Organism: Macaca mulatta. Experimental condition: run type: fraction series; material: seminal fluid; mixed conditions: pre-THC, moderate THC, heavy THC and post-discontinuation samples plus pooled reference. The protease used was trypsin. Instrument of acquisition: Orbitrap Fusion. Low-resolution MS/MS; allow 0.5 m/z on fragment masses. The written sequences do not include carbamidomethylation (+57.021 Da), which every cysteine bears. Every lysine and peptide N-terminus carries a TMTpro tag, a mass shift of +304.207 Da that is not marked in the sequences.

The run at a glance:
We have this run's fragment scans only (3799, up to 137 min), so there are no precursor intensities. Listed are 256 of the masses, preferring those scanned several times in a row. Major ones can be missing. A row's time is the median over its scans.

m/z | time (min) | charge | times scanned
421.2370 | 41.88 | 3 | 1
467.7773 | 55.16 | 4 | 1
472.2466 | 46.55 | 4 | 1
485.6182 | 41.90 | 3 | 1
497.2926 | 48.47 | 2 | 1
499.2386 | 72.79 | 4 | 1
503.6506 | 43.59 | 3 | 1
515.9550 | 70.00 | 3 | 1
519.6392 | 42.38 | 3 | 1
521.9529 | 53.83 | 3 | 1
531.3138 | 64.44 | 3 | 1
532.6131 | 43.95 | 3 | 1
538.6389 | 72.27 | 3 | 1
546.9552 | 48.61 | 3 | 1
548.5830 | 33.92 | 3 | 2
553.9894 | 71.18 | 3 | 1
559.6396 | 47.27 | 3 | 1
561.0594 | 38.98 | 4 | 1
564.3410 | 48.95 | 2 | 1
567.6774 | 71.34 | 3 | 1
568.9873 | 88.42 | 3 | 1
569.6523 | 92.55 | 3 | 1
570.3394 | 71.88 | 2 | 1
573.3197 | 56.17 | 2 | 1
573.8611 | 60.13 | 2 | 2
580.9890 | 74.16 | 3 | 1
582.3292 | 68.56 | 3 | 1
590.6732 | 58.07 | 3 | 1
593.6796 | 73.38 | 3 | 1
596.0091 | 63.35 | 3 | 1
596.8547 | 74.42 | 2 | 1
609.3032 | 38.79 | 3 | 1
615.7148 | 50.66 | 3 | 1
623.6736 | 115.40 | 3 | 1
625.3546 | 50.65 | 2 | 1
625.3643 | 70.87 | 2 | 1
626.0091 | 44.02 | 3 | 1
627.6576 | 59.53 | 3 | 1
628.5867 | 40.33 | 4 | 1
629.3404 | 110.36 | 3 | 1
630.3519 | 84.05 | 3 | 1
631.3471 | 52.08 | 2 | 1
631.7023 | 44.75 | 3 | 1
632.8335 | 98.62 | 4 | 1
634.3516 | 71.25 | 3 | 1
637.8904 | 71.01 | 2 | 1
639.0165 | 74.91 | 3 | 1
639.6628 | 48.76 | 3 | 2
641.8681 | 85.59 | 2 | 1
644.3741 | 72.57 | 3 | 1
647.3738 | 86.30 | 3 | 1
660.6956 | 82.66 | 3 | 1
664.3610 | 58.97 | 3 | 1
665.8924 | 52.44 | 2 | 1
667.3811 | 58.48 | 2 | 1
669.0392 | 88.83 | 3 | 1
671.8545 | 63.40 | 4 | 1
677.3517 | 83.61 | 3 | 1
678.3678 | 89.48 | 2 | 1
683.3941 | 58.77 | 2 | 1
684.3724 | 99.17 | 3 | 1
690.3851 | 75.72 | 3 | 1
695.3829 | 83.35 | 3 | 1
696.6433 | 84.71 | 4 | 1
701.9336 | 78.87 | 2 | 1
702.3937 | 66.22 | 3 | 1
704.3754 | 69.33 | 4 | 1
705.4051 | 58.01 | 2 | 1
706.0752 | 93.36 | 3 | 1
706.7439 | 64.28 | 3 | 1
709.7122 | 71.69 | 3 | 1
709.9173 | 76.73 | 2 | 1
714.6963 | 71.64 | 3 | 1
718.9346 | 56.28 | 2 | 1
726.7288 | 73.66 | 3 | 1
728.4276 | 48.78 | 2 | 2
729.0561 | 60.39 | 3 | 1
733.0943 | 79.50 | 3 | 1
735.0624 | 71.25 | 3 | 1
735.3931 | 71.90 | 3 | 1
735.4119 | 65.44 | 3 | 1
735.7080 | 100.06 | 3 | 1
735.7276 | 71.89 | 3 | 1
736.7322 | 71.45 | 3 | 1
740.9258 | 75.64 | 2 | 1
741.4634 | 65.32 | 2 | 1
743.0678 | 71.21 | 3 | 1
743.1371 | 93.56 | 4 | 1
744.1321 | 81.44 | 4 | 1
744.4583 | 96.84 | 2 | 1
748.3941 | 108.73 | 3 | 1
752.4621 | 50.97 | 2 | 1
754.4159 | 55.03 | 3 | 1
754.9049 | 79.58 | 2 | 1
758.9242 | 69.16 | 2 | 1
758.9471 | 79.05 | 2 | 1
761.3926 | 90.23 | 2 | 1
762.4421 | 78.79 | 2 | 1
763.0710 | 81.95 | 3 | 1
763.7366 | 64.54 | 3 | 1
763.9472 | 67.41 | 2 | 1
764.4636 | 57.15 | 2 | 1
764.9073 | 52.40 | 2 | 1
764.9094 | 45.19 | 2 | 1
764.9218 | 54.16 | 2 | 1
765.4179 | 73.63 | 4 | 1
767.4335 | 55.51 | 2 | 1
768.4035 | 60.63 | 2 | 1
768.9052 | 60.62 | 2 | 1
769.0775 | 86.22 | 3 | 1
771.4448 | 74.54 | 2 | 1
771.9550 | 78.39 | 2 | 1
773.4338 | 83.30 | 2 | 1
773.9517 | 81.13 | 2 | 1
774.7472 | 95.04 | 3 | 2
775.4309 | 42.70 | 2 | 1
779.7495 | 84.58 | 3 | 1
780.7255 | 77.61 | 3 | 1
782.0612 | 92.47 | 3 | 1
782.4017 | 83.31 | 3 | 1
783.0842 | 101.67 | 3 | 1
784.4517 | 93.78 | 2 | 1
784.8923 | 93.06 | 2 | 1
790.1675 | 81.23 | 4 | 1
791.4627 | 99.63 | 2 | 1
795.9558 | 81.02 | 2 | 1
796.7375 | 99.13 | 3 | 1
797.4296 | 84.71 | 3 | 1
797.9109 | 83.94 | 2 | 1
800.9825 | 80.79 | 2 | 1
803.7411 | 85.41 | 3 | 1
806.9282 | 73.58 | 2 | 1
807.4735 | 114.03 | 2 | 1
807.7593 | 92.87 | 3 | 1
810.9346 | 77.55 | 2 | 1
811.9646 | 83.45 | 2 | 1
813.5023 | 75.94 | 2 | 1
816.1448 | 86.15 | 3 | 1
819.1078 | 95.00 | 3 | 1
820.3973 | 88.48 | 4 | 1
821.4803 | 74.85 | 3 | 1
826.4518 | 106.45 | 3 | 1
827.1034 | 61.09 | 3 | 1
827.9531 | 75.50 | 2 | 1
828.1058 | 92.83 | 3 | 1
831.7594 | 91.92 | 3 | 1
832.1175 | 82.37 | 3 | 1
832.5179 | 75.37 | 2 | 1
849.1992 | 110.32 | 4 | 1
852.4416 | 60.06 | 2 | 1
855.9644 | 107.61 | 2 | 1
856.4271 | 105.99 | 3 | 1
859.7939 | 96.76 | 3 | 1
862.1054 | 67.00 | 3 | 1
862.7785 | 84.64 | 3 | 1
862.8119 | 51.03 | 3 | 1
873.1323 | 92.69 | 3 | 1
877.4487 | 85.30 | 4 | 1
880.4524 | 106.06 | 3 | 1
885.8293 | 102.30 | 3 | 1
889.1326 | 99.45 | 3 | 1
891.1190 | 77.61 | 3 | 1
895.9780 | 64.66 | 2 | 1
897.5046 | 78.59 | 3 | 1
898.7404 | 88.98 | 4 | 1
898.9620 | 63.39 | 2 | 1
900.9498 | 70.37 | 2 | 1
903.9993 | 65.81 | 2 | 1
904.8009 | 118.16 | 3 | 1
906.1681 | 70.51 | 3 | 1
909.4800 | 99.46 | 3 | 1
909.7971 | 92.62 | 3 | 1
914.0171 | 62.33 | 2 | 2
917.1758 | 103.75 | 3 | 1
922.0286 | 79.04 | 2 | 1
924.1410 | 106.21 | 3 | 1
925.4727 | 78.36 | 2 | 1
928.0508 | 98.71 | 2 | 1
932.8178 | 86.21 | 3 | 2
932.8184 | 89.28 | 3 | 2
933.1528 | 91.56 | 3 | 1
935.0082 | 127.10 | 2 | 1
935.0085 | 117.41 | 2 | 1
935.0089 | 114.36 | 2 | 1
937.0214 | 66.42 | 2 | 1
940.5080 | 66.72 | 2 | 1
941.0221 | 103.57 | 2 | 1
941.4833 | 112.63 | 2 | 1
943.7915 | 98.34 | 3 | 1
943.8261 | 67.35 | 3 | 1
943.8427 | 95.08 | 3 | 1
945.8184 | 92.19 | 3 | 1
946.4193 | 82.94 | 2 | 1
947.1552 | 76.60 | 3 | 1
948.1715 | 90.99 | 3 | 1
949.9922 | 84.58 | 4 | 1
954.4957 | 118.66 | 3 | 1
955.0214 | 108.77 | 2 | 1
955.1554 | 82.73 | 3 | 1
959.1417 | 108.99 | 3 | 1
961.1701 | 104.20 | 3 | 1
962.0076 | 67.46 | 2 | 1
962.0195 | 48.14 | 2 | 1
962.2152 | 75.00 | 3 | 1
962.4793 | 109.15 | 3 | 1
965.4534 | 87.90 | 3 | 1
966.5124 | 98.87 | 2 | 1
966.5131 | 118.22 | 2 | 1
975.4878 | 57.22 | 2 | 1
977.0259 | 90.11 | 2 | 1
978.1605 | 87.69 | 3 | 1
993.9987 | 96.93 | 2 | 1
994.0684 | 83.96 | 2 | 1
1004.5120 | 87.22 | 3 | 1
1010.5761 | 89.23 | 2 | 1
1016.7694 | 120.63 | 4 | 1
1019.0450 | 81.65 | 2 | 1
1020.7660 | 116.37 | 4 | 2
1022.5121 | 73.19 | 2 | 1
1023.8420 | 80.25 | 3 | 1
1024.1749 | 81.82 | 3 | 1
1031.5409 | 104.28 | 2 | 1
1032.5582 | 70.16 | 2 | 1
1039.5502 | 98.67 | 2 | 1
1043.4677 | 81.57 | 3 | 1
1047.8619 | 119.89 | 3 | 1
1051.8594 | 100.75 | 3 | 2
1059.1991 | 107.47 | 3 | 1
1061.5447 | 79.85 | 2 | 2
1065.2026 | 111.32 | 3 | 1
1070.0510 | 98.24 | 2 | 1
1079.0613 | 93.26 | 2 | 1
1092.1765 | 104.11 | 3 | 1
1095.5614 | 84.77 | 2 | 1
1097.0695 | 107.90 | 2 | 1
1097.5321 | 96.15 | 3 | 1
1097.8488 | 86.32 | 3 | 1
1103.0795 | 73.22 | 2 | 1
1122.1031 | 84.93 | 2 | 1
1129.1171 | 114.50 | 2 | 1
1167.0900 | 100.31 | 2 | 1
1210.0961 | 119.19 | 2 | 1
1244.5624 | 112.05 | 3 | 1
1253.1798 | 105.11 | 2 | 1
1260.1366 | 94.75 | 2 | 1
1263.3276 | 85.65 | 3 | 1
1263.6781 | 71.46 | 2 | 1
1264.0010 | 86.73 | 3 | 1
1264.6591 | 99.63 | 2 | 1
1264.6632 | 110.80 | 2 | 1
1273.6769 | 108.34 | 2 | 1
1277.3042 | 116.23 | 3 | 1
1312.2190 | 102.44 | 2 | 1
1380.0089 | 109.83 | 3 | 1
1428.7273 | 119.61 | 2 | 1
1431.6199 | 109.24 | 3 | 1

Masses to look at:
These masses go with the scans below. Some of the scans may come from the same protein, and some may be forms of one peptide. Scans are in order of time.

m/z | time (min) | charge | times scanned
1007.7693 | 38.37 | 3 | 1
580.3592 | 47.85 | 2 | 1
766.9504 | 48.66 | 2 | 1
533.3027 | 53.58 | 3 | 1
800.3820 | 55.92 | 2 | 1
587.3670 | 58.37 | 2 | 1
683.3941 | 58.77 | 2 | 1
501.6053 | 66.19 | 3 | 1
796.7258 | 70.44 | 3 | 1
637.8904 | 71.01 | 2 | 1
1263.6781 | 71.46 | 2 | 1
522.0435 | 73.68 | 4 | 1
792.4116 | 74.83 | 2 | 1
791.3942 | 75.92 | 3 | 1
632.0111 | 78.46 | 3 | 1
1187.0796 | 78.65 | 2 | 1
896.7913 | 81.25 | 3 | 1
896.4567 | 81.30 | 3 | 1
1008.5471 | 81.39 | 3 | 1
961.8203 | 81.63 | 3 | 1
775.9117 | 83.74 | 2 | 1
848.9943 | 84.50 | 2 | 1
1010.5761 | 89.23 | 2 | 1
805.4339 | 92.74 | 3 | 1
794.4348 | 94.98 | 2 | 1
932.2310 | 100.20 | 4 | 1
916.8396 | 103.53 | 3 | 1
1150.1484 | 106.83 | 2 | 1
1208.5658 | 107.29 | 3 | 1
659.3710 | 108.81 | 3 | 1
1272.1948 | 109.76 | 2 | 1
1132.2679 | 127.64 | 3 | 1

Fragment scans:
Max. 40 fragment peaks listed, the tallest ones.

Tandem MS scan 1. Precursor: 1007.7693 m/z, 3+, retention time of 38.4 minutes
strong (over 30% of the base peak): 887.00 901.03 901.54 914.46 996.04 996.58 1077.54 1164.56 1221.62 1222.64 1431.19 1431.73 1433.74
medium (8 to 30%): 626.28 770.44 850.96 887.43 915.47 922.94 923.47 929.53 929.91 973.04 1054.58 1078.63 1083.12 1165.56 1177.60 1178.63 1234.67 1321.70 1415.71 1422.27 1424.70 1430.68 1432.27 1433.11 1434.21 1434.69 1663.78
Ion assignments:
1221.62  y13
914.46  y10
1222.64  y13 iso1
901.03  b19(2+)
996.58  b9-H2O
1077.54  y11
1164.56  y12
887.43  y31(3+)
770.44  y8
1177.60  b10
850.96  y20(2+)
915.47  y10 iso1
1078.63  y11 iso1
973.04  b21(2+)
1321.70  b12
922.94  y22(2+)
1178.63  b10 iso1
1663.78  b18
1165.56  y12 iso1
626.28  y6
1083.12  b23(2+)
1234.67  b11
1415.71  y15
1054.58  b22(2+)
929.53  b20(2+)
Peptide: GSYGSGGGSYGSGGGGGGHGSYGSGSSSGGYR
Est. probability: 0.90
Next best: none found
Protein: Keratin, type II cytoskeletal 1 (EGK_03685, A0A8J8YEW4) (or a close relative)

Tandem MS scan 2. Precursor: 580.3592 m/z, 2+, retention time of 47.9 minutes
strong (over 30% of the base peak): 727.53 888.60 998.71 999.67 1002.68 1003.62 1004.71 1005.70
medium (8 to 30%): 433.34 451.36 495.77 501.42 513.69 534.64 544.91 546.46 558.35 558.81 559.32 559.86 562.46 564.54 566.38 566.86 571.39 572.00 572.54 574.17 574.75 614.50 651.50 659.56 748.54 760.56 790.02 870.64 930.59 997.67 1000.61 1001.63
Ion assignments:
727.53  y6
888.60  b5
433.34  b1
571.39  p-H2O(2+)
659.56  b3
546.46  b2
614.50  y5
870.64  b5-H2O
760.56  b4
501.42  y4
Peptide: QLLTQPR
Est. probability: 0.95
Next best: none found
Protein: UPAR/Ly6 domain-containing protein (EGK_10689, G7NM75)

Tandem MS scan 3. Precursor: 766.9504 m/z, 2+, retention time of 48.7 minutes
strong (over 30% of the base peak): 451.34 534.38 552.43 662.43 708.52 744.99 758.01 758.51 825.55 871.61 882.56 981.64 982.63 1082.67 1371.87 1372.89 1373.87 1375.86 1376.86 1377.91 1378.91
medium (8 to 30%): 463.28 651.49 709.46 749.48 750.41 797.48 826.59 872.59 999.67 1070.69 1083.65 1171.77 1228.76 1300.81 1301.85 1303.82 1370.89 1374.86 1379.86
Ion assignments:
708.52  y4
552.43  y2
981.64  b7
871.61  y5
825.55  b5
662.43  b4
451.34  y1
1082.67  b8
758.01  p-H2O(2+)
982.63  b7 iso1
882.56  b6
534.38  b3
1070.69  y7
999.67  y6
826.59  b5 iso1
651.49  y3
1171.77  y8
463.28  b2
872.59  y5 iso1
709.46  y4 iso1
1083.65  b8 iso1
797.48  a5
Peptide: GTAQYGVTK
Est. probability: 0.99
Next best: none found
Protein: Cathepsin F (CTSF, A0A5F7ZFY1)

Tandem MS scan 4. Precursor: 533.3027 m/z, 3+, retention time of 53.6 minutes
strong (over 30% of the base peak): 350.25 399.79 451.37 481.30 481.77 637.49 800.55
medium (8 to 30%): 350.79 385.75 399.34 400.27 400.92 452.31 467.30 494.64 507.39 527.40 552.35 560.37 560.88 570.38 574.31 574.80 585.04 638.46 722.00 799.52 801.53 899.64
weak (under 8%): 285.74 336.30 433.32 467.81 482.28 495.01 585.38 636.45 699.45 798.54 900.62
Ion assignments:
399.79  b4(2+)
637.49  y2
481.30  b5(2+)
800.55  y3
451.37  y1
350.25  b3(2+)
801.53  y3 iso1
638.46  y2 iso1
574.31  b6(2+) or y6-H2O(2+)
527.40  p-H2O(3+)
899.64  y4
570.38  b2
452.31  y1 iso1
552.35  b2-H2O
433.32  b1
699.45  b3
798.54  b4
900.62  y4 iso1
285.74  b2(2+)
Peptide: QHEVYWK
Est. probability: 0.99
Next best: none found
Protein: Semaphorin-4D (SEMA4D, G7NEM8)

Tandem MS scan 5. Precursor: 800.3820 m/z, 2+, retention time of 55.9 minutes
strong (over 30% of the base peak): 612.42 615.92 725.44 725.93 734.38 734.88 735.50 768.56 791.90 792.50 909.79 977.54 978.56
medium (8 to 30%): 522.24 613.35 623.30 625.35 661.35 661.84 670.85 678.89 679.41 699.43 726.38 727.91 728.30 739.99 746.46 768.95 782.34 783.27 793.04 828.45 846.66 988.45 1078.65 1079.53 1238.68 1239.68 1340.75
Ion assignments:
734.38  b10(2+)
612.42  b3
977.54  b6
978.56  b6 iso1
623.30  y5
1078.65  b7
613.35  b3 iso1
1238.68  b8
988.45  y8
846.66  b5
1239.68  b8 iso1
828.45  b5-H2O
699.43  b4
522.24  y4
Peptide: HAVSFMTCTQN
Est. probability: 0.99
Next best: none found
Protein: Peptidyl-glycine alpha-amidating monooxygenase isoform a preproprotein (PAM, I0FS58)

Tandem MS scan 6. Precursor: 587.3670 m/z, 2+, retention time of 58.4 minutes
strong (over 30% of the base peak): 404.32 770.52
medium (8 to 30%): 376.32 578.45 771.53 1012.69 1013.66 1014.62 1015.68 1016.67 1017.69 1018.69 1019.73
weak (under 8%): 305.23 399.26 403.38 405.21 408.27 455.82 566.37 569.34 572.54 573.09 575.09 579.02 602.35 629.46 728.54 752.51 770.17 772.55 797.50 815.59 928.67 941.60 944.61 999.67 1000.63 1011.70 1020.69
Ion assignments:
770.52  y8
404.32  b1
771.53  y8 iso1
376.32  a1
578.45  p-H2O(2+)
999.67  b8
728.54  b5
572.54  b3
405.21  b1 iso1
797.50  b6-H2O
815.59  b6
928.67  b7
629.46  b4
1000.63  b8 iso1
752.51  y8-H2O
Peptide: VPAGVSLAR
Est. probability: 0.99
Next best: none found
Protein: Polypeptide N-acetylgalactosaminyltransferase (GALNT10, F7BKN0)

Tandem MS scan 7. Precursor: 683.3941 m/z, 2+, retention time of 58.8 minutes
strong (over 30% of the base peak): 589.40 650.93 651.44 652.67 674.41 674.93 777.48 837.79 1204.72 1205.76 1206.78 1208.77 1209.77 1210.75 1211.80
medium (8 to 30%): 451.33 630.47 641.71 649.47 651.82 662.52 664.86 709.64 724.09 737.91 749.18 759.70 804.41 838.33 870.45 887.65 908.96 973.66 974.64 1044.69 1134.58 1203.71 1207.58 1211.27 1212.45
Ion assignments:
674.41  p-H2O(2+)
777.48  b5
589.40  y5
973.66  b7
451.33  a2
649.47  b4
887.65  y8
1044.69  b8
870.45  y8-NH3
Peptide: SSGIQPVAFR
Est. probability: 0.99
Next best: none found
Protein: Opticin (EGK_01778, G7MEW1)

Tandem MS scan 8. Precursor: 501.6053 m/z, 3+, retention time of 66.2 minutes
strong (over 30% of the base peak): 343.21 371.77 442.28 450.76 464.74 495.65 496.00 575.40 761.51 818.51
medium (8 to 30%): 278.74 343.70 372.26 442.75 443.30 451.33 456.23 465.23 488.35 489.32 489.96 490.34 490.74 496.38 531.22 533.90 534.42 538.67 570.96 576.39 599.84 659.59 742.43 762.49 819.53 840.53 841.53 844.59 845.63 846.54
Ion assignments:
575.40  y5
818.51  y7
343.21  b3(2+)
442.28  b1
371.77  b4(2+)
496.00  p-H2O(3+)
464.74  b5(2+)
761.51  y6
819.53  y7 iso1
488.35  y4
576.39  y5 iso1
278.74  b2(2+)
762.49  y6 iso1
742.43  b4
531.22  y9(2+)
Peptide: HNEGWSSLLR
Est. probability: 0.99
Next best: none found
Protein: Polypeptide N-acetylgalactosaminyltransferase (GALNT10, F7BKN0)

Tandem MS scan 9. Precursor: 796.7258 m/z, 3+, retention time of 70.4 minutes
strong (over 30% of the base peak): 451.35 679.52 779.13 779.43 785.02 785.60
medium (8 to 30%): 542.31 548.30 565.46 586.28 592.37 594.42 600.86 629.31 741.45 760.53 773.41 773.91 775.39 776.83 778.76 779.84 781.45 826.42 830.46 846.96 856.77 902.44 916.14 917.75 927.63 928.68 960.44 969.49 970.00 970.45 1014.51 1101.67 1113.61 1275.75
Ion assignments:
451.35  y1
679.52  y3
927.63  b6
565.46  y2
741.45  b4
826.42  y4
1101.67  b8
600.86  y8(2+)
1014.51  b7
1275.75  b10
1113.61  y7
594.42  b3
542.31  b8-H2O(2+)
Peptide: FAAFGESSSSGTEM(+15.99)NNK
Est. probability: 0.99
Next best: none found
Protein: Tubulin polymerization promoting protein family member 2 (TPPP2, F7GL65)

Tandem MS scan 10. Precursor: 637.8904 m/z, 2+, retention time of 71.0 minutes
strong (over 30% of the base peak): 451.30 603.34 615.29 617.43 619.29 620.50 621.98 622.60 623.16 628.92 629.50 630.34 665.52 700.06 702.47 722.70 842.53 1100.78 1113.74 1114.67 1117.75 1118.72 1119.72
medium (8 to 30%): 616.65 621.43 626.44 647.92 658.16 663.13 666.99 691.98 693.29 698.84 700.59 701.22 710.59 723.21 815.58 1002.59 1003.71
Ion assignments:
1100.78  b8
628.92  p-H2O(2+)
603.34  b3
702.47  b4
842.53  y8
815.58  b5
Peptide: QGLVIGLDR
Est. probability: 0.90
Next best: none found
Protein: Calaxin (CLXN, F7C9E2)

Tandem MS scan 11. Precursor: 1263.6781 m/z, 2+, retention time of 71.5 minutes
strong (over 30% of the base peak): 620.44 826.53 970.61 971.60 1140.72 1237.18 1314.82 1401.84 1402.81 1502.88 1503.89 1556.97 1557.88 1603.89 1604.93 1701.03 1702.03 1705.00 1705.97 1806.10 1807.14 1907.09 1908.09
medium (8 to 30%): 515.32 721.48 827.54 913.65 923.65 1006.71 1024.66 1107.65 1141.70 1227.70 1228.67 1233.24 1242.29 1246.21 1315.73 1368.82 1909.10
Ion assignments:
970.61  y10
1907.09  y20
826.53  y8
1556.97  b13
1603.89  y17
1401.84  y15
1604.93  y17 iso1
1701.03  b15
1807.14  y19 iso1
1705.97  y18 iso1
1502.88  y16
1702.03  b15 iso1
1806.10  y19
1705.00  y18
620.44  b3
1503.89  y16 iso1
971.60  y10 iso1
1314.82  y14
1140.72  y12
1557.88  b13 iso1
1402.81  y15 iso1
1006.71  b7-H2O
1227.70  y13
721.48  b4
1315.73  y14 iso1
827.54  y8 iso1
1107.65  b8-H2O
923.65  b6
1141.70  y12 iso1
913.65  y9
1024.66  b7
515.32  y5
1368.82  b11-H2O
Peptide: TTITTTTTSSSGLGSPTIVGSPR
Est. probability: 0.99
Next best: none found
Protein: Myeloid-associated differentiation marker (MYADM, G7NN51)

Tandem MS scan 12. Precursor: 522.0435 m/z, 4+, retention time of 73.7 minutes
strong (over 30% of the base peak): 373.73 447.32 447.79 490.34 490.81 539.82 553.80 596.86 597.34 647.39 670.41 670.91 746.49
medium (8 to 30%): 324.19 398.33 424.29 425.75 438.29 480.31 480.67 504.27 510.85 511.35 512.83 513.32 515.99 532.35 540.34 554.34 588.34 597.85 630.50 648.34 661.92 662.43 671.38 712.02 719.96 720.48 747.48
Ion assignments:
596.86  y7(2+)
670.41  y8(2+)
447.32  y8(3+) or b5(2+)
490.34  y5(2+)
647.39  b3
746.49  b4
539.82  y6(2+)
553.80  b7(2+)
719.96  y9(2+)
747.48  b4 iso1
504.27  b6(2+) or a2
532.35  b2
648.34  b3 iso1
Peptide: NIDVFNVEDQKR
Est. probability: 0.99
Next best: none found
Protein: Golgi membrane protein 1 (GOLM1, F7FX41)

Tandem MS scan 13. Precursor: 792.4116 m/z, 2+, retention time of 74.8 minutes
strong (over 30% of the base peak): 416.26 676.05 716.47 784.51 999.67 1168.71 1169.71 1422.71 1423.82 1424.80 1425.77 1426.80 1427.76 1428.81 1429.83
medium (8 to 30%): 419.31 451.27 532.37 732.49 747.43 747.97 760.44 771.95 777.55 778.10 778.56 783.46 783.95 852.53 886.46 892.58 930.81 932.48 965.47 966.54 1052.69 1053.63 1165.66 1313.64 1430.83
Ion assignments:
1168.71  b7
416.26  y4
1169.71  b7 iso1
1165.66  y10
852.53  y7
532.37  b2
965.47  y8
732.49  b4
1052.69  y9
892.58  b5
419.31  b1
1053.63  y9 iso1
966.54  y8 iso1
783.46  p-H2O(2+)
Peptide: NLSLCFEGSPR
Est. probability: 0.99
Next best: none found
Protein: Calmin (CLMN, A0A1D5QQ41)

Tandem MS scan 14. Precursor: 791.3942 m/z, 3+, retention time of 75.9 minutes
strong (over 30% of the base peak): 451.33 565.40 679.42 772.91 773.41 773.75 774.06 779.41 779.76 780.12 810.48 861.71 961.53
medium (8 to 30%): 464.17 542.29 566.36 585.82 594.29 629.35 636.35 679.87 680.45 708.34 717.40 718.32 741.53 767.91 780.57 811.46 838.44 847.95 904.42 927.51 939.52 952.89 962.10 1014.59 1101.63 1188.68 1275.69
Against scan 9, the neutral mass is about 15.99 Da lighter. The peaks in common include that scan's b4, b6, b7, b8, b10, y1, y2 and y3. Shifted by that mass: that scan's y4 to 810.48.
Ion assignments:
772.91  b13-H2O(2+)
565.40  y2
679.42  y3
810.48  y4
451.33  y1
741.53  b4
927.51  b6
717.40  b12(2+)
1188.68  b9
939.52  y5
629.35  b10-H2O(2+)
1014.59  b7
1101.63  b8
838.44  b14-H2O(2+)
1275.69  b10
708.34  b12-H2O(2+)
594.29  b3
542.29  b8-H2O(2+)
585.82  b9-H2O(2+)
679.87  y10(2+)
904.42  b15(2+)
636.35  y9(2+)
811.46  y4 iso1
Peptide: FAAFGESSSSGTEMNNK
Est. probability: 0.99
Next best: none found
Protein: Tubulin polymerization promoting protein family member 2 (TPPP2, F7GL65)

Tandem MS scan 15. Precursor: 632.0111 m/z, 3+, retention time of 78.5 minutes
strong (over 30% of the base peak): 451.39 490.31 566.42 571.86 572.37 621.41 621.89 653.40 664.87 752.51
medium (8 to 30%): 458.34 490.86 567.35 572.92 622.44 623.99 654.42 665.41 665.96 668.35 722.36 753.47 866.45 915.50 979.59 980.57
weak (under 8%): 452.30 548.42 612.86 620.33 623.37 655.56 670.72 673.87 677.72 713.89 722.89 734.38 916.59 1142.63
Ion assignments:
621.41  b8(2+)
653.40  y3
571.86  y7(2+) or b7(2+)
664.87  b9(2+)
566.42  y2
490.31  b6(2+)
451.39  y1
752.51  y4
654.42  y3 iso1
979.59  b6
915.50  y5
980.57  b6 iso1
866.45  b5
567.35  y2 iso1
753.47  y4 iso1
458.34  y5(2+)
452.30  y1 iso1
916.59  y5 iso1
673.87  y9(2+)
Peptide: ENGFNIYVSDK
Est. probability: 0.99
Next best: none found
Protein: Polypeptide N-acetylgalactosaminyltransferase (GALNT10, F7BKN0)

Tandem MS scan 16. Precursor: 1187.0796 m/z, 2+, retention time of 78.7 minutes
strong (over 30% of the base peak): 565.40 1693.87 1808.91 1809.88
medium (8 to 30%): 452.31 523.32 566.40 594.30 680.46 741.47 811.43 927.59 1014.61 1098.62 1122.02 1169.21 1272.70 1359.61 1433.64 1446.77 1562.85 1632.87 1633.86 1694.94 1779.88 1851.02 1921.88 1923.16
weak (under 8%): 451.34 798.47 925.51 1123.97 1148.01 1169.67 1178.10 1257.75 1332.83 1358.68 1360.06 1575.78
Against scan 14, the neutral mass is about 0.98 Da heavier. Recurring here: that scan's b3, b4, b6, b7, y1 and y2.
Ion assignments:
1808.91  b15
565.40  y2
1693.87  b14
1809.88  b15 iso1
1779.88  y14
1632.87  y13
680.46  y3
1446.77  y11
1562.85  b13
741.47  b4
927.59  b6
523.32  b2
1098.62  y7
594.30  b3
811.43  y4
1433.64  b12
452.31  b1
1694.94  b14 iso1
1851.02  y15
1014.61  b7
1921.88  y16
1633.86  y13 iso1
1272.70  y9
1359.61  y10
451.34  y1
1332.83  b11
1257.75  b10-H2O
798.47  b5
1178.10  p-H2O(2+)
1575.78  y12
Peptide: FAAFGESSSSGTEMN(+0.98)NK
Est. probability: 0.80
Next best: FAAFGESSSSGTEMNN(+0.98)K (0.20)
Protein: Tubulin polymerization promoting protein family member 2 (TPPP2, F7GL65)

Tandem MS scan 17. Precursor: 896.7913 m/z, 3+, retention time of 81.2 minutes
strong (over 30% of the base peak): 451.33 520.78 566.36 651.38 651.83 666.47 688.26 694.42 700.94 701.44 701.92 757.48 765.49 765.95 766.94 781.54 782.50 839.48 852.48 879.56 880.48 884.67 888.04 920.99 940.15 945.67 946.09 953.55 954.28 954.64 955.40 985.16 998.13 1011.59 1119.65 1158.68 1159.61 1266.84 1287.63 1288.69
Ion assignments:
765.95  b11(2+)
781.54  y4
701.44  b10(2+)
1158.68  y7
1119.65  b17(2+)
1287.63  y8
451.33  y1
566.36  y2
651.83  b9(2+)
1011.59  y6
839.48  b12(2+)
694.42  y3
954.64  b14(2+)
520.78  b7(2+)
1159.61  y7 iso1
782.50  y4 iso1
953.55  b6
998.13  b15(2+)
Peptide: ILNNGHSFN(+0.98)VEFDDSQDK
Est. probability: 0.40
Next best: ILNNGHSFNVEFDDSQDK as its M+1 isotope (0.30); ILNN(+0.98)GHSFNVEFDDSQDK (0.10)
Protein: Carbonic anhydrase (CA2, F6TQ14)

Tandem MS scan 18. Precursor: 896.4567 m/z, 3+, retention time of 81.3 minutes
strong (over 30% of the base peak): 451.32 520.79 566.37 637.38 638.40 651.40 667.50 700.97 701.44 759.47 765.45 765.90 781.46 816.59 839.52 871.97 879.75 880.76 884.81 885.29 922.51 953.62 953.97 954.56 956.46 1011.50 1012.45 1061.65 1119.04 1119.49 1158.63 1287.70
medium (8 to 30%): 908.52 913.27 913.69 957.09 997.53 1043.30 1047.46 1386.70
Ion assignments:
700.97  b10(2+)
1287.70  y8
451.32  y1
953.97  b14(2+)
765.45  b11(2+)
781.46  y4
1158.63  y7
1119.49  b17(2+)
520.79  b7(2+)
651.40  b9(2+)
566.37  y2
1061.65  b16(2+)
816.59  b5
953.62  b6
1011.50  y6
759.47  b4
997.53  b15(2+)
1386.70  y9
Peptide: ILNNGHSFNVEFDDSQDK
Est. probability: 0.99
Next best: none found
Protein: Carbonic anhydrase (CA2, F6TQ14)

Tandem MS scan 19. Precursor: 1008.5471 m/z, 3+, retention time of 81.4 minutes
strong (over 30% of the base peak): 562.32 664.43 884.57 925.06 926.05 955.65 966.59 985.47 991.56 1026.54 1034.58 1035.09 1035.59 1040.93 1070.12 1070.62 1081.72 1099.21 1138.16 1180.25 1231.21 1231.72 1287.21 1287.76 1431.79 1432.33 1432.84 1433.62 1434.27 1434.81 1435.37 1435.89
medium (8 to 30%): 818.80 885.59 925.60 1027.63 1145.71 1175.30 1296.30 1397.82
Ion assignments:
884.57  y5
955.65  y6
1026.54  y7
664.43  y3
1180.25  b16(2+)
1034.58  b13(2+)
562.32  b2
1231.21  y17(2+)
1070.12  b14(2+)
885.59  y5 iso1
925.60  b11(2+)
1027.63  y7 iso1
Peptide: QEPGSNEEIKEFAAGYNVK as its M+1 isotope
Est. probability: 0.40
Next best: QEPGSN(+0.98)EEIKEFAAGYNVK (0.15)
Protein: Glutathione peroxidase (GPX4, A0A1D5Q3A0), if the peptide is right

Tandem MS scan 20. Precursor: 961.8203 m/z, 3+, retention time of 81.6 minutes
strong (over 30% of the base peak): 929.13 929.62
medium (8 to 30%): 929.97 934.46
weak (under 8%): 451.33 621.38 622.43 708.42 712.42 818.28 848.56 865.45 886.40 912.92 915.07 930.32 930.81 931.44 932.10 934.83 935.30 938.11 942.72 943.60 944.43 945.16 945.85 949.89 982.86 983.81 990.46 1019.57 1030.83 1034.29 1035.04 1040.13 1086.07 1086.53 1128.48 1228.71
Ion assignments: nothing assigned
Peptide: not identified

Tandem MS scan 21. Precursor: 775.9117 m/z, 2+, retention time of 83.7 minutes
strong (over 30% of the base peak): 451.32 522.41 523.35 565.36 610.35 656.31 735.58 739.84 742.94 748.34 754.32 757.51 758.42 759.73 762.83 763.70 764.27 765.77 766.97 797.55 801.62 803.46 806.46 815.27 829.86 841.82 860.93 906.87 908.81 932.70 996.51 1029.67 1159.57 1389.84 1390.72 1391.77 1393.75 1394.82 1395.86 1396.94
Ion assignments:
522.41  y4
748.34  y6
766.97  p-H2O(2+)
1029.67  b6
803.46  b4
1159.57  y9
656.31  b3
996.51  y8
Peptide: SYTFPELAYR
Est. probability: 0.99
Next best: none found
Protein: Phenylalanine--tRNA ligase beta subunit (FARSB, A0A5F7ZEJ3)

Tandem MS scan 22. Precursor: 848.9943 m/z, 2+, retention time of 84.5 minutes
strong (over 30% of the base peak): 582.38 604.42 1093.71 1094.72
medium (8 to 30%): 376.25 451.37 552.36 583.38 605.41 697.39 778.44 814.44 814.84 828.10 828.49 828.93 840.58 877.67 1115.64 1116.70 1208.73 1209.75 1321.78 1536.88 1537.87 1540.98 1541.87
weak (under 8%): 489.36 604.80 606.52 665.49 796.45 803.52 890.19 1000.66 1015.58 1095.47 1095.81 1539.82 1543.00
Ion assignments:
604.42  b3
1093.71  y7
1094.72  y7 iso1
582.38  y2
1115.64  b8
1116.70  b8 iso1
697.39  y3
583.38  y2 iso1
1208.73  y8
1209.75  y8 iso1
376.25  b1
1321.78  y9
778.44  y4-H2O
451.37  y1
489.36  b2
796.45  y4
604.80  y8(2+)
1000.66  b7
Peptide: AIDPSLVDMK
Est. probability: 0.99
Next best: none found
Protein: Calmin (CLMN, A0A1D5QQ41)

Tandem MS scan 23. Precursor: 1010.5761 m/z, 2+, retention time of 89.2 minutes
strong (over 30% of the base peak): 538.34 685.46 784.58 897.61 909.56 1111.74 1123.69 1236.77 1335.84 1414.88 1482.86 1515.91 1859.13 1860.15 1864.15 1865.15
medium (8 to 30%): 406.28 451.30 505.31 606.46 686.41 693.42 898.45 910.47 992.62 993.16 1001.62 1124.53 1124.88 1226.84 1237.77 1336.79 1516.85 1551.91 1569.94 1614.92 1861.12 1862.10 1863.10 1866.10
Ion assignments:
685.46  y3
1123.69  b8
1335.84  b10
909.56  b6
897.61  y5
1236.77  b9
784.58  y4
1111.74  y7
538.34  y2
1482.86  b11
1515.91  y11
1414.88  y10
1336.79  b10 iso1
1614.92  y12
451.30  y1
505.31  b2
1001.62  p-H2O(2+)
910.47  b6 iso1
406.28  b1
1124.53  b8 iso1
1551.91  b12-H2O
606.46  b3
1226.84  y8
1237.77  b9 iso1
1569.94  b12
1516.85  y11 iso1
693.42  b4
898.45  y5 iso1
686.41  y3 iso1
Peptide: TVTSTDVDIVFSK
Est. probability: 0.99
Next best: none found
Protein: Tubulin polymerization promoting protein family member 2 (TPPP2, F7GL65)

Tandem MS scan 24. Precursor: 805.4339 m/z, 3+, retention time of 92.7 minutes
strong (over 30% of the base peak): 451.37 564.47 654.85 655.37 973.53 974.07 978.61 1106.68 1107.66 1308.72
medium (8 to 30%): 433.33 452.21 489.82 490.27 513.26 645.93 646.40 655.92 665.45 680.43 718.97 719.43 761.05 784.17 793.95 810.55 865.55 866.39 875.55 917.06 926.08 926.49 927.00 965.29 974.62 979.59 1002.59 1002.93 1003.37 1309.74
Ion assignments:
1106.68  b7
654.85  y9(2+)
451.37  y1
1107.66  b7 iso1
564.47  y2
1308.72  y9
978.61  b6
665.45  y3
865.55  b5
1309.74  y9 iso1
489.82  b6(2+)
452.21  y1 iso1
433.33  y1-H2O or b5(2+)
645.93  y9-H2O(2+)
926.08  b14(2+)
875.55  b13(2+)
718.97  y10(2+)
866.39  b5 iso1
979.59  b6 iso1
680.43  b3
917.06  b14-H2O(2+)
Peptide: FEVQGLQPNGDEMTLK
Est. probability: 0.99
Next best: none found
Protein: Ubiquitin-like modifier-activating enzyme 1 (UBA1, A0A5F8A1T9)

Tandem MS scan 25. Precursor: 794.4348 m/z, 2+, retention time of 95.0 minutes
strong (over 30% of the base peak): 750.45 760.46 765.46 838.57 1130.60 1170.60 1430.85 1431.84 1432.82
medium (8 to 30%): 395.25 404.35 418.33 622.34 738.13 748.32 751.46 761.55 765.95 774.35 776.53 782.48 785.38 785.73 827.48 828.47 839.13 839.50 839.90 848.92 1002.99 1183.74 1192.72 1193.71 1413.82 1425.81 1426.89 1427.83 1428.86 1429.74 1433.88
Ion assignments:
750.45  y6
838.57  b5
1170.60  y10
1130.60  b7
418.33  b1
785.38  p-H2O(2+)
1413.82  b10
751.46  y6 iso1
Peptide: LSFADYELAVR
Est. probability: 0.90
Next best: none found
Protein: Calaxin (CLXN, F7C9E2)

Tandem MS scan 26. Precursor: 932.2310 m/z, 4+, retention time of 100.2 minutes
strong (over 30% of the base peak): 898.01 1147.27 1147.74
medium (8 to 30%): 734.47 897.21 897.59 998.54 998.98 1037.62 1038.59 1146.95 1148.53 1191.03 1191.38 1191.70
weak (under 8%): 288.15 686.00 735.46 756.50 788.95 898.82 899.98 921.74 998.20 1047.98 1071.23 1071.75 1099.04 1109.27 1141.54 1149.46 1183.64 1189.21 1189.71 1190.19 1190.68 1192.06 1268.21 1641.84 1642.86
Ion assignments:
1147.27  b28(3+)
897.21  b21(3+)
1037.62  y9
998.54  b24(3+)
734.47  y6
1038.59  y9 iso1
288.15  y2
735.46  y6 iso1
686.00  b15(3+)
788.95  b18(3+)
Peptide: ETTRPFSNECLGTTRPVIPIDSTDFALDIR
Est. probability: 0.60
Next best: none found
Protein: Peptidyl-glycine alpha-amidating monooxygenase isoform a preproprotein (PAM, I0FS58), if the peptide is right

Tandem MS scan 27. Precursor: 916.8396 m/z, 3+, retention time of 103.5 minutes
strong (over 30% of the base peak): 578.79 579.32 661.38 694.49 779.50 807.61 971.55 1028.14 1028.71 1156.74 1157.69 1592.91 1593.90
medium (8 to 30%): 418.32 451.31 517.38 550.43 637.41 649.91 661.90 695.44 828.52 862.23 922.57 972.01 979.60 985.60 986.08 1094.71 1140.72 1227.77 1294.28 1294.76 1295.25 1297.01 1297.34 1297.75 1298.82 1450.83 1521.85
Ion assignments:
1156.74  y8
694.49  y4
1592.91  b12
1157.69  y8 iso1
578.79  y8(2+)
807.61  y5
1593.90  b12 iso1
779.50  b4
971.55  b15(2+)
661.38  b9(2+)
1028.14  b16(2+)
451.31  y1
517.38  b2
1094.71  b7
922.57  y6
695.44  y4 iso1
985.60  y16(2+)
550.43  y2
1140.72  b19-H2O(2+)
418.32  b1
1227.77  y9
1521.85  b11
979.60  b6
637.41  y3
1450.83  b10
649.91  y10(2+)
Peptide: IVFDSIDNLEAAPHDIGSVK
Est. probability: 0.99
Next best: none found
Protein: N-acetyl-D-glucosamine kinase (EGK_05429, A0A8J8XGM2)

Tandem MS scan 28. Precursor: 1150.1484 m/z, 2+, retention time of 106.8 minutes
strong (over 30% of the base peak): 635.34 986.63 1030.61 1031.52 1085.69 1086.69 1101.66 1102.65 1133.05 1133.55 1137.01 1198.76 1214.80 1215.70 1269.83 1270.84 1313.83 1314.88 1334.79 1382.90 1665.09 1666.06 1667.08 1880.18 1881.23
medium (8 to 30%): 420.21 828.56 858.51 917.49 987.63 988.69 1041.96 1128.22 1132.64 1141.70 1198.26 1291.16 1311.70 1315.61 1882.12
Ion assignments:
1665.09  y15
1269.83  y11
1030.61  b7
635.34  b3
1270.84  y11 iso1
1881.23  y17 iso1
1880.18  y17
986.63  y8
1214.80  b9
1101.66  b8
1085.69  y9
1313.83  b10
1198.76  y10
1215.70  b9 iso1
1382.90  y12
1031.52  b7 iso1
1102.65  b8 iso1
987.63  y8 iso1
420.21  b1
858.51  y7
828.56  b5-H2O
917.49  b6
Peptide: DNTPNAIAIVQLQELSLR
Est. probability: 0.90
Next best: none found
Protein: Macrophage colony-stimulating factor 1 (CSF1, F7HQ06)

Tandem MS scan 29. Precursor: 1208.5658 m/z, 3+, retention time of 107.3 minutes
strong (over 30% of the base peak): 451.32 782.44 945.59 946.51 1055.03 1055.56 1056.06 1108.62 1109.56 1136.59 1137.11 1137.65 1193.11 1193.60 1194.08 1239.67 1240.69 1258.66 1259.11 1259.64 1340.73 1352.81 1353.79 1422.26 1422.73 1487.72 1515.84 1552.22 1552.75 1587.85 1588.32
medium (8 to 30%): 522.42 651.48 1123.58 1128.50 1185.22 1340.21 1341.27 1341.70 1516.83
Ion assignments:
1239.67  y7
945.59  y5
1352.81  y8
782.44  y4
1136.59  b18(2+)
1259.64  b10
1108.62  y6
1240.69  y7 iso1
1515.84  y9
1258.66  b20(2+)
1353.79  y8 iso1
1055.03  b17(2+)
946.51  y5 iso1
1193.11  b19(2+)
1109.56  y6 iso1
451.32  y1
522.42  y2
651.48  y3
1340.21  b21(2+)
1516.83  y9 iso1
Peptide: TEATHIGGTSSDEMCNLYIMYYMEAK
Est. probability: 0.90
Next best: none found
Protein: Peptidyl-glycine alpha-amidating monooxygenase isoform a preproprotein (PAM, I0FS58)

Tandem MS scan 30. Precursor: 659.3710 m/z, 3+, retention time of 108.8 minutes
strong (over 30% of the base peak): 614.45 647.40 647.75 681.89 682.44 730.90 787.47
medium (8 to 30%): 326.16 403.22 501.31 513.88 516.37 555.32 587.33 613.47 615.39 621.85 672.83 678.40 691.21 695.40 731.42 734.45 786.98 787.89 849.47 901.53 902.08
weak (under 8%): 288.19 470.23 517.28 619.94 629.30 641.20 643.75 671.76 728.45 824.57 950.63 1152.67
Ion assignments:
614.45  b3
681.89  y12(2+)
730.90  b11(2+)
787.47  b12(2+)
615.39  b3 iso1
403.22  y3
849.47  y7
516.37  y4
734.45  y6
555.32  b8-H2O(2+)
695.40  b10(2+)
901.53  b14(2+)
587.33  y5
672.83  y12-H2O(2+)
501.31  b2
513.88  b7(2+)
621.85  b9(2+)
288.19  y2
950.63  y8
517.28  y4 iso1
1152.67  y10
824.57  b5
Peptide: PVIPIDSTDFALDIR
Est. probability: 0.99
Next best: none found
Protein: Peptidyl-glycine alpha-amidating monooxygenase isoform a preproprotein (PAM, I0FS58)

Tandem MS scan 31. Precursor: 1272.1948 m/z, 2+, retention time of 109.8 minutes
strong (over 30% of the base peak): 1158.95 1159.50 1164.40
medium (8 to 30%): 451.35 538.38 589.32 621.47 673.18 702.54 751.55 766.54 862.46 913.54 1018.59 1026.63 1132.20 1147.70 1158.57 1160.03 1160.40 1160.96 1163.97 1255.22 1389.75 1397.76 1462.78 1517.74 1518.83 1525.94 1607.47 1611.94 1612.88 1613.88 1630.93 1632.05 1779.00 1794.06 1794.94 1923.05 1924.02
Ion assignments:
1612.88  b12-H2O
1018.59  b7
621.47  y3
1794.06  b13
1632.05  b12 iso1
1525.94  y10
1923.05  b14
1630.93  b12
913.54  y5
1924.02  b14 iso1
702.54  b4
1026.63  y6
1147.70  b8
451.35  y1
1794.94  b13 iso1
1517.74  b11
589.32  b3
Peptide: GQVLNSDELQELYEGLK
Est. probability: 0.99
Next best: none found
Protein: Pyridoxal kinase (PDXK, H9EWM2)

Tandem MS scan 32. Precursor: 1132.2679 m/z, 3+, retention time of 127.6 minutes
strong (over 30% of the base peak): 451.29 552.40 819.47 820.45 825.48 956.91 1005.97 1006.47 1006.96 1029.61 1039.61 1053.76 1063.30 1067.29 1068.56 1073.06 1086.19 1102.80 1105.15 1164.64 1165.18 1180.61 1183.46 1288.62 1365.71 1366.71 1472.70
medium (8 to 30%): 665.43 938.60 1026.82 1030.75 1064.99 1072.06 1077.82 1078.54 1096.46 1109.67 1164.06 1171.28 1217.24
Ion assignments: nothing assigned
Peptide: unknown

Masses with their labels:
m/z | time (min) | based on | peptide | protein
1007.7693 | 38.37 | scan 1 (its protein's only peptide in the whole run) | GSYGSGGGSYGSGGGGGGHGSYGSGSSSGGYR | Keratin, type II cytoskeletal 1 (A0A8J8YEW4) (or a close relative) (rests on one peptide)
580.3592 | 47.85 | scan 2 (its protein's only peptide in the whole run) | QLLTQPR | UPAR/Ly6 domain-containing protein (G7NM75) (rests on one peptide)
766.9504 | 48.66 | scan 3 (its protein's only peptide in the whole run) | GTAQYGVTK | CTSF (rests on one peptide)
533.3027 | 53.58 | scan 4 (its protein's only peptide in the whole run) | QHEVYWK | SEMA4D (rests on one peptide)
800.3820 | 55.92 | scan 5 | HAVSFMTCTQN | PAM
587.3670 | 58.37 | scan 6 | VPAGVSLAR | GALNT10
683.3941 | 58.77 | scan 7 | SSGIQPVAFR | Opticin (G7MEW1)
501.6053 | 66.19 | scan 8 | HNEGWSSLLR | GALNT10
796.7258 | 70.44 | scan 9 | FAAFGESSSSGTEM(+15.99)NNK | TPPP2
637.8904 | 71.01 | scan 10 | QGLVIGLDR | CLXN
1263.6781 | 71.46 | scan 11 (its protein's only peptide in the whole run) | TTITTTTTSSSGLGSPTIVGSPR | MYADM (rests on one peptide)
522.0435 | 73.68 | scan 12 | NIDVFNVEDQKR | GOLM1
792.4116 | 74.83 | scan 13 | NLSLCFEGSPR | CLMN
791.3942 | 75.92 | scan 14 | FAAFGESSSSGTEMNNK | TPPP2
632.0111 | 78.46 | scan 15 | ENGFNIYVSDK | GALNT10
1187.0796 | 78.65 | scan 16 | FAAFGESSSSGTEMN(+0.98)NK (site uncertain) | TPPP2
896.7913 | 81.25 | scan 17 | ILNNGHSFN(+0.98)VEFDDSQDK (modification uncertain) | CA2
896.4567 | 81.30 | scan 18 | ILNNGHSFNVEFDDSQDK | CA2
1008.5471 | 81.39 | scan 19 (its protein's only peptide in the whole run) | QEPGSNEEIKEFAAGYNVK as its M+1 isotope (only a guess) | GPX4, if the peptide is right (rests on one peptide)
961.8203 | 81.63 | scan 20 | no label | -
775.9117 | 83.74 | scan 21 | SYTFPELAYR | FARSB
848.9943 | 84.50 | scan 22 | AIDPSLVDMK | CLMN
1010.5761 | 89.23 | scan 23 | TVTSTDVDIVFSK | TPPP2
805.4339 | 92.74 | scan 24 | FEVQGLQPNGDEMTLK | UBA1
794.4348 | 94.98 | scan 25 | LSFADYELAVR | CLXN
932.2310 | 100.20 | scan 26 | ETTRPFSNECLGTTRPVIPIDSTDFALDIR (uncertain) | PAM, if the peptide is right
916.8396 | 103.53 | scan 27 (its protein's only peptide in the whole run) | IVFDSIDNLEAAPHDIGSVK | N-acetyl-D-glucosamine kinase (A0A8J8XGM2) (rests on one peptide)
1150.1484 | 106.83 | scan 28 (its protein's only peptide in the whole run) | DNTPNAIAIVQLQELSLR | CSF1 (rests on one peptide)
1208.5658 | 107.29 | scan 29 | TEATHIGGTSSDEMCNLYIMYYMEAK | PAM
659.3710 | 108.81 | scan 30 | PVIPIDSTDFALDIR | PAM
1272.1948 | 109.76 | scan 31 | GQVLNSDELQELYEGLK | PDXK
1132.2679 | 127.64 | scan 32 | no label | -

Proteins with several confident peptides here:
- Scans 5, 29 and 30: 3 peptides of Peptidyl-glycine alpha-amidating monooxygenase isoform a preproprotein (PAM, I0FS58). These scans cover residues 49-63 and 297-333 of its 976 residues. Scan 26 may belong here too.
- Scans 6, 8 and 15: 3 peptides of Polypeptide N-acetylgalactosaminyltransferase (GALNT10, F7BKN0). These scans cover residues 110-120, 154-163 and 380-388 of its 603 residues.
- Scans 9, 14, 16 and 23: 2 peptides of Tubulin polymerization promoting protein family member 2 (TPPP2, F7GL65). These scans cover residues 12-28 and 44-56 of its 170 residues.
- Scans 10 and 25: 2 peptides of Calaxin (CLXN, F7C9E2). These scans cover residues 42-50 and 165-175 of its 211 residues.
- Scans 13 and 22: 2 peptides of Calmin (CLMN, A0A1D5QQ41). These scans cover residues 291-300 and 505-515 of its 1095 residues.